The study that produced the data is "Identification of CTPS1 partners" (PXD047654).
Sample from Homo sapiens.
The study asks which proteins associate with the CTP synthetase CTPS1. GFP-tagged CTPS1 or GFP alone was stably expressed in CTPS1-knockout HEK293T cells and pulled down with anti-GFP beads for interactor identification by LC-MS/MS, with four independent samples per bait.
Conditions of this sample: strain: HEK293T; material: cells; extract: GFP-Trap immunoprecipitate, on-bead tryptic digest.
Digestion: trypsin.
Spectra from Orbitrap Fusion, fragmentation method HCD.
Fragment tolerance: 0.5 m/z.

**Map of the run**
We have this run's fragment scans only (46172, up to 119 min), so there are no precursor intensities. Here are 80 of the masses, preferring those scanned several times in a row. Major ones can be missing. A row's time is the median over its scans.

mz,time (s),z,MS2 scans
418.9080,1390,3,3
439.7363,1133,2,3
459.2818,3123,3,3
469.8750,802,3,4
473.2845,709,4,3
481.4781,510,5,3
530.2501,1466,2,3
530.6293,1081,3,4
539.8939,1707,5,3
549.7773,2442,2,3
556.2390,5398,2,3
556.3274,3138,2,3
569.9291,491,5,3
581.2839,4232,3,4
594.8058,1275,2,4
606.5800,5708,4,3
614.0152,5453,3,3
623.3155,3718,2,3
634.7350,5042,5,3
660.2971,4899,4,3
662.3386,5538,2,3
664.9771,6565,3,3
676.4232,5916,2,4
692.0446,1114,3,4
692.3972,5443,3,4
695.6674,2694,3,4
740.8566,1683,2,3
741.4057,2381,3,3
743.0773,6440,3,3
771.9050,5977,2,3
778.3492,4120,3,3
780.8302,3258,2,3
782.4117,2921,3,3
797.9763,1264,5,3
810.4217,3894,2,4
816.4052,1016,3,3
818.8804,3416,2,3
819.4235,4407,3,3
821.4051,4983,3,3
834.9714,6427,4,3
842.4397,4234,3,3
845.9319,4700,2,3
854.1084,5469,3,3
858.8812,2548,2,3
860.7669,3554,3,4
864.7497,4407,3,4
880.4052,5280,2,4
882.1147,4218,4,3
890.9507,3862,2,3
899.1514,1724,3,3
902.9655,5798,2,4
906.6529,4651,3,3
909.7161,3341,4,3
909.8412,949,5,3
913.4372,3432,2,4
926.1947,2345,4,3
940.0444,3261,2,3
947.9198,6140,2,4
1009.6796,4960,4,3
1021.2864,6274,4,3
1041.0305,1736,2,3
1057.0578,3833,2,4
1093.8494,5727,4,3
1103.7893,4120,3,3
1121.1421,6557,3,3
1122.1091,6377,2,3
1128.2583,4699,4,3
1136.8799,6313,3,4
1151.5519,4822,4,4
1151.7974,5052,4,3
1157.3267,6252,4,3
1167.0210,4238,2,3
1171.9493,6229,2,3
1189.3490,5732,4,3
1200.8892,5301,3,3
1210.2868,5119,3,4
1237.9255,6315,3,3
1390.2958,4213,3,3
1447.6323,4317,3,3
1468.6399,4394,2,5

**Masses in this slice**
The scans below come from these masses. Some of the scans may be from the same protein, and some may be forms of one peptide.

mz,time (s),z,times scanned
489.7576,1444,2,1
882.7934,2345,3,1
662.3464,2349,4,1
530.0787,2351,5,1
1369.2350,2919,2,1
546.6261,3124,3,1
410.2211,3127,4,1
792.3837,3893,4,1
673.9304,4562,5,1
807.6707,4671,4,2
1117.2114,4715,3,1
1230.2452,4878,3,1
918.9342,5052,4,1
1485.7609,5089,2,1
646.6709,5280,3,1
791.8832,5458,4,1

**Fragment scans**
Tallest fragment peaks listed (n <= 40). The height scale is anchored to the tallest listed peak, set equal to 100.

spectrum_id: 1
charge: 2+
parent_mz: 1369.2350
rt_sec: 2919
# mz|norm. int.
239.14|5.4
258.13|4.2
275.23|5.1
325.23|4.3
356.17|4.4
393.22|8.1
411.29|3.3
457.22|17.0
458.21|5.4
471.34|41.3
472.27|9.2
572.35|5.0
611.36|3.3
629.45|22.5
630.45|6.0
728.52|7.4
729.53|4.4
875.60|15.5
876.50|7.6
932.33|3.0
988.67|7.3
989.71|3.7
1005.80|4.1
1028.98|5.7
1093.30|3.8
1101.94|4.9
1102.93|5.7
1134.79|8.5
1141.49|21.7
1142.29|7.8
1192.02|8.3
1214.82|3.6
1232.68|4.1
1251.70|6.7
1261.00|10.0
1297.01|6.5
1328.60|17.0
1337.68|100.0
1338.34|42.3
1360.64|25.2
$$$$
Peak annotations:
275.23  y2+
471.34  y4+
572.35  y5+
629.45  y6+
728.52  y7+
875.60  y8+
988.67  y9+
1101.94  y10+
1214.82  y11+
1141.49  y21++
1192.02  y22++
356.17  b3+
457.22  b4+
258.13  y2-NH3+
611.36  y6-H2O+
1360.64  precursor-H2O++
458.21  b4+ 13C
472.27  y4+ 13C
630.45  y6+ 13C
876.50  y8+ 13C
989.71  y9+ 13C
Best hit: AM[+15.9949]HTPKPSVGEEKDIIIFVGTPVQK
Probability correct: 99%

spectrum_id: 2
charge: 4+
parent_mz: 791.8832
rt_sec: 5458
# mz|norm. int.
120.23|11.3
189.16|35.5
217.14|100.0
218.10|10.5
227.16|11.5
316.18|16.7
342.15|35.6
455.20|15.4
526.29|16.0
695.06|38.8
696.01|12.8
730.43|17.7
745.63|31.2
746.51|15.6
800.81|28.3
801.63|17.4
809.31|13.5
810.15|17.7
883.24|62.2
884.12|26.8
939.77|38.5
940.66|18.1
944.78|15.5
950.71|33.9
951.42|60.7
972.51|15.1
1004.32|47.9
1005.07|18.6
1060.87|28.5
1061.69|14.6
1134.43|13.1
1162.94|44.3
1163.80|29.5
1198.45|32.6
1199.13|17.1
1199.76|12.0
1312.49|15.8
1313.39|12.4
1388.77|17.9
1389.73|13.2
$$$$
Peak annotations:
1388.77  y12+
695.06  y12++
745.63  y13++
809.31  y14++
883.24  y15++
939.77  y16++
1004.32  y17++
1060.87  y18++
1134.43  y19++
1162.94  y20++
1198.45  y21++
1312.49  y23++
950.71  y25+++
217.14  b2+
316.18  b3+
189.16  a2+
120.23  F immonium
1389.73  y12+ 13C
Best hit: SEVPEDLAGFIELFQTPSHTKESMTNEK
Probability correct: 99%

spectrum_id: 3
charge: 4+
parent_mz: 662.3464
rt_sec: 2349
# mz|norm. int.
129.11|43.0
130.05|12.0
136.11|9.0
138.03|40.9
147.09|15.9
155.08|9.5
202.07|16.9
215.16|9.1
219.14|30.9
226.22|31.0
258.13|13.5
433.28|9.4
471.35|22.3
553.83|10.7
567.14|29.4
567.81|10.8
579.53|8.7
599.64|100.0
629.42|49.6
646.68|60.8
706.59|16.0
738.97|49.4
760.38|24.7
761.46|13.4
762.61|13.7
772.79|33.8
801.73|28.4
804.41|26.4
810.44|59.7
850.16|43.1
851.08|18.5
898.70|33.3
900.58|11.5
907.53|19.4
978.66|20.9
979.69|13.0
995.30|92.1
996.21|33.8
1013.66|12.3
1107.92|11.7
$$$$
Peak annotations:
147.09  y1+
471.35  y4+
629.42  y6+
760.38  y7+
907.53  y8+
978.66  y9+
553.83  y10++
995.30  y19++
706.59  y20+++
1107.92  y21++
738.97  y21+++
772.79  y22+++
810.44  y23+++
219.14  b2+
433.28  b4+
129.11  y1-H2O+
258.13  y2-NH3+
761.46  y7+ 13C
979.69  y9+ 13C
Best hit: AM[+15.9949]LTPKPAGGDEKDIKAFMGTPVQK
Probability correct: 99%

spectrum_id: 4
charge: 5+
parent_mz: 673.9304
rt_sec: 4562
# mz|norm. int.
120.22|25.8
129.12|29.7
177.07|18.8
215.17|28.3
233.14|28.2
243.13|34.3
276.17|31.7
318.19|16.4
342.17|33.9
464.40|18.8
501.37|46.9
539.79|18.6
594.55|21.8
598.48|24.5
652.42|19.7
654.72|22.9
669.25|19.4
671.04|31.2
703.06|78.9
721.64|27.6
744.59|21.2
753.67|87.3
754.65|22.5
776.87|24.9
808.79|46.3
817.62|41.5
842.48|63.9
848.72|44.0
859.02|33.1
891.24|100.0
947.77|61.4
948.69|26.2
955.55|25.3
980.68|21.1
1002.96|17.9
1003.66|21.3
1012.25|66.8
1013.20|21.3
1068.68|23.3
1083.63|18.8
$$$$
Peak annotations:
276.17  y2+
703.06  y12++
753.67  y13++
817.62  y14++
891.24  y15++
594.55  y15+++
947.77  y16++
1012.25  y17++
1068.68  y18++
501.37  b5+
598.48  b6+
842.48  b8+
955.55  b9+
129.12  y1-H2O+
1083.63  b11+ or y9+
120.22  F immonium
Best hit: GKSEVPEDLAGFIELFQTPSHTKESM[+15.9949]TNEK
Probability correct: 90%

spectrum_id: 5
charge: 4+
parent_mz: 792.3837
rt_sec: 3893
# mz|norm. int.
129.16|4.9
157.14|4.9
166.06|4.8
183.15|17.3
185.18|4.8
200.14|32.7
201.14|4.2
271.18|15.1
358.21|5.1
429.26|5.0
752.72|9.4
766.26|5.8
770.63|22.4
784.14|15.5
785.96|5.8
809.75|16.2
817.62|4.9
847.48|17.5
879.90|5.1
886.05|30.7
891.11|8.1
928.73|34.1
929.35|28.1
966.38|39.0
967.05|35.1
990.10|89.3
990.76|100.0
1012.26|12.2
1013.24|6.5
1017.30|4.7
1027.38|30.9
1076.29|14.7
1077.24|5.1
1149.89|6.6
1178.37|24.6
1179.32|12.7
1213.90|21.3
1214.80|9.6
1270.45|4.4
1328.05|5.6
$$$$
Peak annotations:
817.62  y14++
891.11  y15++
1012.26  y17++
1076.29  y18++
1149.89  y19++
1178.37  y20++
785.96  y20+++
1213.90  y21++
809.75  y21+++
1270.45  y22++
847.48  y22+++
1328.05  y23++
928.73  y24+++
966.38  y25+++
990.10  y26+++
200.14  b2+
271.18  b3+
129.16  y1-H2O+
358.21  y3-H2O+
183.15  b2-NH3+
Best hit: AQALEDLAGFKELFQTRGHTEESMTNDK
Probability correct: 90%

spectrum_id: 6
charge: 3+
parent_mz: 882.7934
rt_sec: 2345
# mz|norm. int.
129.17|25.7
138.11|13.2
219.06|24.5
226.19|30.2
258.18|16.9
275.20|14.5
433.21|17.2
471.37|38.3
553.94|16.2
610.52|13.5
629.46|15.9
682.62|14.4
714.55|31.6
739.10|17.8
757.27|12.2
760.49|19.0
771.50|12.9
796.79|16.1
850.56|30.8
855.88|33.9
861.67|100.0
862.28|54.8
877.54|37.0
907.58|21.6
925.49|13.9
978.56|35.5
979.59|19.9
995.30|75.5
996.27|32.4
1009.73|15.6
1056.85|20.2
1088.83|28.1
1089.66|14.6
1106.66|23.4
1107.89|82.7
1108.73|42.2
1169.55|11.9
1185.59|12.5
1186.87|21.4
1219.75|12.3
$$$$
Same neutral mass as scan 3, in a different charge state and at about the same time. Recurring here: scan 3's y6+, y7+, y8+, y9+, y10++, y19++, y21++ and y21+++.
Peak annotations:
275.20  y2+
138.11  y2++
471.37  y4+
629.46  y6+
760.49  y7+
907.58  y8+
978.56  y9+
1106.66  y10+
553.94  y10++
1219.75  y11+
610.52  y11++
796.79  y14++
995.30  y19++
1107.89  y21++
739.10  y21+++
219.06  b2+
433.21  b4+
714.55  b14++
1009.73  b19++
1088.83  b21++
1186.87  b23++
129.17  y1-H2O+
258.18  y2-NH3+
861.67  b17-H2O++
979.59  y9+ 13C
Best hit: AM[+15.9949]LTPKPAGGDEKDIKAFMGTPVQK
Probability correct: 99%

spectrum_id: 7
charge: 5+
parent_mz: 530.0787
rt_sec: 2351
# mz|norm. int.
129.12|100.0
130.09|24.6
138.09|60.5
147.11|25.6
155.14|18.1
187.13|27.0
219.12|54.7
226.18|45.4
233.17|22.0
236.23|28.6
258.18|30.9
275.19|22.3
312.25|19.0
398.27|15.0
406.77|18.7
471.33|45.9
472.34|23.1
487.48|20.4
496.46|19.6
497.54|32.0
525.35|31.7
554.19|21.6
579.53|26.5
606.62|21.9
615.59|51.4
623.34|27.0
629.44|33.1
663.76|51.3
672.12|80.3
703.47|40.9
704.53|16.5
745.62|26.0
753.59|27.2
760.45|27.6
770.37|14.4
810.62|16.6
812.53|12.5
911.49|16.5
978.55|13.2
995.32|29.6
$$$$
Same neutral mass as scan 3, in a different charge state and at about the same time. Recurring here: that scan's b2+, y1+, y4+, y6+, y7+, y9+ and y19++.
Peak annotations:
147.11  y1+
275.19  y2+
138.09  y2++
471.33  y4+
236.23  y4++
629.44  y6+
760.45  y7+
978.55  y9+
995.32  y19++
663.76  y19+++
219.12  b2+
129.12  y1-H2O+
258.18  y2-NH3+
Best hit: AM[+15.9949]LTPKPAGGDEKDIKAFMGTPVQK
Probability correct: 90%

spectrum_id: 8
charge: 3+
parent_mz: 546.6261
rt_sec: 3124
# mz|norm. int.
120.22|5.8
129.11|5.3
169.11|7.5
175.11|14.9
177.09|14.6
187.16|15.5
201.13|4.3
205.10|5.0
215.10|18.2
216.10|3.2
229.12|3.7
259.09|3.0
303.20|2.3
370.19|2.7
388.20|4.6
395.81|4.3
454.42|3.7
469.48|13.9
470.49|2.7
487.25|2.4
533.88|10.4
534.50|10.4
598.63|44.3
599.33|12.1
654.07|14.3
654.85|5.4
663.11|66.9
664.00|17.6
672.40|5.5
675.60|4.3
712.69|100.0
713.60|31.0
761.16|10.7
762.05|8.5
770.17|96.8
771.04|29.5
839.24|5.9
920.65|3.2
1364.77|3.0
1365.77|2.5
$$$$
Peak annotations:
175.11  y1+
303.20  y2+
395.81  y6++
469.48  y7++
598.63  y9++
663.11  y10++
712.69  y11++
770.17  y12++
215.10  b2+
920.65  y7-NH3+
654.07  y10-H2O++
761.16  y12-H2O++
187.16  a2+
533.88  y8++ or b9++
120.22  F immonium
Best hit: VDVEEEFFALRKR
Probability correct: 99%

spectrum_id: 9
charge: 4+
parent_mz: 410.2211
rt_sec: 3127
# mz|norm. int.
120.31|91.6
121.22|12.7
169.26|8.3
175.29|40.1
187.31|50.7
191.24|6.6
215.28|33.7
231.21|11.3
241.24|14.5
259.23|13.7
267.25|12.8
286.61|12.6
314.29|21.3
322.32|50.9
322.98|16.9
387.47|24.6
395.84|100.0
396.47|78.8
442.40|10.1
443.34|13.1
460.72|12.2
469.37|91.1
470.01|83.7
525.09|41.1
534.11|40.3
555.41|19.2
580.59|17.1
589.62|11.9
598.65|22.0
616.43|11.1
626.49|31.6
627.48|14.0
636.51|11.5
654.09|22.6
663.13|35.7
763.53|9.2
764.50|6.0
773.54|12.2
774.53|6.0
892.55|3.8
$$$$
The same neutral mass as scan 8, in a different charge state and at about the same time. Shared peaks include that scan's b2+, y1+, y6++, y7++, y9++ and y10++.
Peak annotations:
175.29  y1+
322.32  y5++
395.84  y6++
469.37  y7++
598.65  y9++
663.13  y10++
215.28  b2+
314.29  b3+
443.34  b4+
589.62  y9-H2O++
654.09  y10-H2O++
187.31  a2+
442.40  y3-NH3+ or y10+++
525.09  b9-H2O++ or y8-H2O++
534.11  y8++ or b9++
555.41  y4-NH3+ or b5-NH3+
120.31  F immonium
Best hit: VDVEEEFFALRKR
Probability correct: 99%

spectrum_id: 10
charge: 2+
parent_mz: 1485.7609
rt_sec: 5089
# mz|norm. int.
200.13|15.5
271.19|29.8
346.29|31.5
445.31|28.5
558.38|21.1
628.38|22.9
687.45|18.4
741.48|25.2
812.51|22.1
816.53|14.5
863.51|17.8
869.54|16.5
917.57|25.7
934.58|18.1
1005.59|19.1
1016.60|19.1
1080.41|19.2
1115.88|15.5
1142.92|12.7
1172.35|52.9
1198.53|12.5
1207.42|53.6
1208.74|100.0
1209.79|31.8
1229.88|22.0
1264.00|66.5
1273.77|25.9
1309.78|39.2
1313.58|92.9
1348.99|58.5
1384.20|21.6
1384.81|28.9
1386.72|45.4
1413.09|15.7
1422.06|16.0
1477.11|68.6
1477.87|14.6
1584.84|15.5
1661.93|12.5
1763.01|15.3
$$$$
Peak annotations:
346.29  y4+
445.31  y5+
558.38  y6+
687.45  y7+
816.53  y8+
917.57  y9+
1208.74  y12+
1309.78  y13+
1584.84  y15+
1080.41  y20++
1115.88  y21++
1172.35  y22++
1229.88  y23++
200.13  b2+
271.19  b3+
628.38  b6+
741.48  b7+
812.51  b8+
869.54  b9+
1016.60  b10+
1273.77  b12+
1386.72  b13+
1661.93  b15+
1763.01  b16+
1142.92  b21++
1207.42  b22++
1264.00  b23++
1313.58  b24++
1348.99  b25++
1384.20  b26++
1413.09  b27++
1477.11  precursor-H2O++
1209.79  y12+ 13C
Best hit: AQALEDLAGFKELFQTPGHTEELVAAGK
Probability correct: 99%

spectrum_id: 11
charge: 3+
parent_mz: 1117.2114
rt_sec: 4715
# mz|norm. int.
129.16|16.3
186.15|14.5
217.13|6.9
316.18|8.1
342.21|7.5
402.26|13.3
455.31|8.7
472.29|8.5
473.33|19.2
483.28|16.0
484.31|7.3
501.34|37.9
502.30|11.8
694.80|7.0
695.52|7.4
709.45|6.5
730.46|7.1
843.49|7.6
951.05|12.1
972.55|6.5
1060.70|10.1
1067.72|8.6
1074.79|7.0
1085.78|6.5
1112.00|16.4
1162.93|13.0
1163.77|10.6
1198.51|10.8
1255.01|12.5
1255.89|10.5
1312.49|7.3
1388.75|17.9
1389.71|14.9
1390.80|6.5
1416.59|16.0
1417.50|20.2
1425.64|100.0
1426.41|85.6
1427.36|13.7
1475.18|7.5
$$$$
Compared with scan 4, the neutral mass is about 16.00 Da lighter. Recurring here: scan 4's b5+. Moved by the same mass, divided by the ion's charge: scan 4's y12++ to 694.80, y18++ to 1060.70.
Peak annotations:
1067.72  y9+
1388.75  y12+
694.80  y12++
1060.70  y18++
1162.93  y20++
1198.51  y21++
1255.01  y22++
1425.64  y25++
1475.18  y26++
186.15  b2+
402.26  b4+
501.34  b5+
129.16  y1-H2O+
483.28  b5-H2O+
972.55  b18-H2O++
473.33  y4-H2O+ or a5+
1416.59  y25-H2O++ or y25-NH3++
502.30  b5+ 13C
1389.71  y12+ 13C
Best hit: GKSEVPEDLAGFIELFQTPSHTKESMTNEK
Probability correct: 90%

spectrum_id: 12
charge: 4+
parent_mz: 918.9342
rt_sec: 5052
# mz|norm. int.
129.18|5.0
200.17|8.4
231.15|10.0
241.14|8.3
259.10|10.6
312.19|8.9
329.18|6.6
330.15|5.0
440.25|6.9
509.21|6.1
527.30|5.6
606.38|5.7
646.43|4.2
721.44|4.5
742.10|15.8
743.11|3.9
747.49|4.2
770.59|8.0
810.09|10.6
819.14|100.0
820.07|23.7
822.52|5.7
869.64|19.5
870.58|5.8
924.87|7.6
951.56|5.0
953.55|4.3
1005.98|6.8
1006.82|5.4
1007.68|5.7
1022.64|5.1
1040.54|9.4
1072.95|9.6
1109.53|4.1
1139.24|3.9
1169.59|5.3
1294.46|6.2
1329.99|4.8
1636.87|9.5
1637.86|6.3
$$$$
Peak annotations:
606.38  y5+
721.44  y6+
822.52  y7+
953.55  y8+
1040.54  y9+
1169.59  y10+
742.10  y13++
770.59  y14++
1636.87  y15+
819.14  y15++
869.64  y16++
1294.46  y23++
1329.99  y24++
1005.98  y27+++
1072.95  y29+++
1139.24  y31+++
259.10  b2+
129.18  y1-H2O+
1022.64  y9-H2O+
810.09  y15-H2O++
241.14  b2-H2O+
312.19  b3-H2O+
440.25  b4-H2O+
527.30  b5-H2O+
231.15  a2+ or y2-NH3+
1637.86  y15+ 13C
Best hit: EEAQSLEDLAGFKELFQTPGPSEESMTDEKTTK
Probability correct: 99%

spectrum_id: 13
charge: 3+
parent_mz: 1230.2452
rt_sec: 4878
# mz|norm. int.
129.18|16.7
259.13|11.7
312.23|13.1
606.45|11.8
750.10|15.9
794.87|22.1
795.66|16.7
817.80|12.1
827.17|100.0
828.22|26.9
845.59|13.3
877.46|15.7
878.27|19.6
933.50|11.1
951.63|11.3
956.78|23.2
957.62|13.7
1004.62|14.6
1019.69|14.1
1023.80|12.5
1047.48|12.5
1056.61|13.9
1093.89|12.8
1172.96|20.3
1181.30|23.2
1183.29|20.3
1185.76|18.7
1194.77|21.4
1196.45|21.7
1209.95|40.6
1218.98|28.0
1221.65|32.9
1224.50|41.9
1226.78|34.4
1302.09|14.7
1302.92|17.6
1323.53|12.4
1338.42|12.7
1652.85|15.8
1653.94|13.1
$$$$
Relative to scan 12, this peptide measures about 16.01 Da heavier. The peaks in common include that scan's b2+ and y5+. Shifted by that mass, divided by the ion's charge: that scan's y9+ to 1056.61, y10+ to 1185.76, y13++ to 750.10, y15+ to 1652.85, y15++ to 827.17.
Peak annotations:
606.45  y5+
1056.61  y9+
1185.76  y10+
750.10  y13++
1652.85  y15+
827.17  y15++
877.46  y16++
1302.09  y23++
259.13  b2+
129.18  y1-H2O+
312.23  b3-H2O+
1224.50  precursor-H2O+++
1653.94  y15+ 13C
Best hit: EEAQSLEDLAGFKELFQTPGPSEESM[+15.9949]TDEKTTK
Probability correct: 90%

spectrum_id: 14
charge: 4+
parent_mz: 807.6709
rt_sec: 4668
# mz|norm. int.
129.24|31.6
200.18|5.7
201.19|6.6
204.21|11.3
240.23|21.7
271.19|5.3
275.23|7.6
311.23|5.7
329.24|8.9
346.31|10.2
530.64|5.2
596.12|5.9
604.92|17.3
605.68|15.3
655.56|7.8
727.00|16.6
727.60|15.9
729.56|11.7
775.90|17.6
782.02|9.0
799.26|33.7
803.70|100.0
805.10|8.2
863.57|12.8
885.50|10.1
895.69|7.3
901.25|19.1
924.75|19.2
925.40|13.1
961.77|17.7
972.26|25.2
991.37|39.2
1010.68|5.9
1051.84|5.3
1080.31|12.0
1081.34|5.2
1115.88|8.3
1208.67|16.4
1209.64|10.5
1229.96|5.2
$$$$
Against scan 10, the neutral mass is about 257.15 Da heavier. The peaks in common include scan 10's y4+, y12+, y20++, y21++ and y23++. Shifted by that mass: that scan's b6+ to 885.50 (b8+ here).
Peak annotations:
204.21  y2+
275.23  y3+
346.31  y4+
1208.67  y12+
604.92  y12++
655.56  y13++
1051.84  y19++
1080.31  y20++
1115.88  y21++
782.02  y22+++
1229.96  y23++
901.25  y25+++
924.75  y26+++
329.24  b3+
885.50  b8+
1010.68  b18++
805.10  b22+++
129.24  y1-H2O+
240.23  b2-H2O+
311.23  b3-H2O+
1209.64  y12+ 13C
Best hit: EKAQALEDLAGFKELFQTPGHTEELVAAGK
Probability correct: 99%

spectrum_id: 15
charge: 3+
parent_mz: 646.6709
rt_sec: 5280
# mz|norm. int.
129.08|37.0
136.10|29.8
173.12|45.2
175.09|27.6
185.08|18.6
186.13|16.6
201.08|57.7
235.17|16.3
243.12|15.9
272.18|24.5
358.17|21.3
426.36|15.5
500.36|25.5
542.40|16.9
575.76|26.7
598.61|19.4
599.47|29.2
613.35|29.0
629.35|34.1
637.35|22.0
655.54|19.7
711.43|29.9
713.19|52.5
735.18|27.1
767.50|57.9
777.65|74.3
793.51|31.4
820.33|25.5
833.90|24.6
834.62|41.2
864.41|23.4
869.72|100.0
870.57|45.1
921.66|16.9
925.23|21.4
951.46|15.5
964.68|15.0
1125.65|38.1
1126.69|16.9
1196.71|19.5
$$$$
Peak annotations:
175.09  y1+
793.51  y6+
921.66  y7+
1125.65  y9+
1196.71  y10+
655.54  y11++
713.19  y12++
777.65  y13++
833.90  y14++
869.72  y15++
201.08  b2+
272.18  b3+
629.35  b6+
925.23  y16-H2O++
500.36  b10-H2O++
173.12  a2+
1126.69  y9+ 13C
Best hit: AQ[+0.9840]ALEDLAGFKELFQTR
Probability correct: 98%

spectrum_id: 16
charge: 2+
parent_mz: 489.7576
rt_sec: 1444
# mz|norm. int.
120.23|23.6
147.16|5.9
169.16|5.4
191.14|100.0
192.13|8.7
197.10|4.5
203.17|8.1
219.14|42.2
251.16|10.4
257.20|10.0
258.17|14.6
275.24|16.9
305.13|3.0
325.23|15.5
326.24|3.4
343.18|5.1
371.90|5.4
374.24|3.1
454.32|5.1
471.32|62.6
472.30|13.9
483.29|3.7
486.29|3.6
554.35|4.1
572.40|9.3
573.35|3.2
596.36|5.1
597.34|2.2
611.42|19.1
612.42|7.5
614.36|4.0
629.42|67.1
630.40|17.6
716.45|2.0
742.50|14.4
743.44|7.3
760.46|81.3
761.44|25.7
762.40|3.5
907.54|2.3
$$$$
Against scan 3, the neutral mass is about 1667.86 Da lighter. Shared peaks include that scan's y1+, y4+, y6+, y7+ and y8+.
Peak annotations:
147.16  y1+
275.24  y2+
374.24  y3+
471.32  y4+
572.40  y5+
629.42  y6+
760.46  y7+
907.54  y8+
219.14  b2+
257.20  y2-H2O+
258.17  y2-NH3+
554.35  y5-H2O+
611.42  y6-H2O+
742.50  y7-H2O+
371.90  y7-H2O++
191.14  a2+
120.23  F immonium
472.30  y4+ 13C
573.35  y5+ 13C
630.40  y6+ 13C
761.44  y7+ 13C
Best hit: AFMGTPVQK
Probability correct: 99%

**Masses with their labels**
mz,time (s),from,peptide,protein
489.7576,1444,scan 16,AFMGTPVQK,MKI67
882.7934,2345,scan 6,AM[+15.9949]LTPKPAGGDEKDIKAFMGTPVQK,MKI67
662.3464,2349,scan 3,AM[+15.9949]LTPKPAGGDEKDIKAFMGTPVQK,MKI67
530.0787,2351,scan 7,AM[+15.9949]LTPKPAGGDEKDIKAFMGTPVQK,MKI67
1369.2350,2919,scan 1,AM[+15.9949]HTPKPSVGEEKDIIIFVGTPVQK,MKI67
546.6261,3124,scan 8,VDVEEEFFALRKR,MKI67
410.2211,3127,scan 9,VDVEEEFFALRKR,MKI67
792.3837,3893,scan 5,AQALEDLAGFKELFQTRGHTEESMTNDK,MKI67
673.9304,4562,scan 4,GKSEVPEDLAGFIELFQTPSHTKESM[+15.9949]TNEK,MKI67
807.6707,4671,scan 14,EKAQALEDLAGFKELFQTPGHTEELVAAGK,MKI67
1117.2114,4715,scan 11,GKSEVPEDLAGFIELFQTPSHTKESMTNEK,MKI67
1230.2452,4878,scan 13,EEAQSLEDLAGFKELFQTPGPSEESM[+15.9949]TDEKTTK,MKI67
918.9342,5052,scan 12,EEAQSLEDLAGFKELFQTPGPSEESMTDEKTTK,MKI67
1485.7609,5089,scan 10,AQALEDLAGFKELFQTPGHTEELVAAGK,MKI67
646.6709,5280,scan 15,AQ[+0.9840]ALEDLAGFKELFQTR,MKI67
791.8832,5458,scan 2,SEVPEDLAGFIELFQTPSHTKESMTNEK,MKI67

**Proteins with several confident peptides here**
- Scans 1, 2, 3, 4, 5, 6, 7, 8, 9, 10, 11, 12, 13, 14, 15 and 16: 11 peptides of Proliferation marker protein Ki-67 (MKI67, P46013). These scans cover residues 1094-1126, 1173-1197, 1216-1245, 1295-1319, 1518-1530, 1582-1609 and 1702-1731 of its 3256 residues.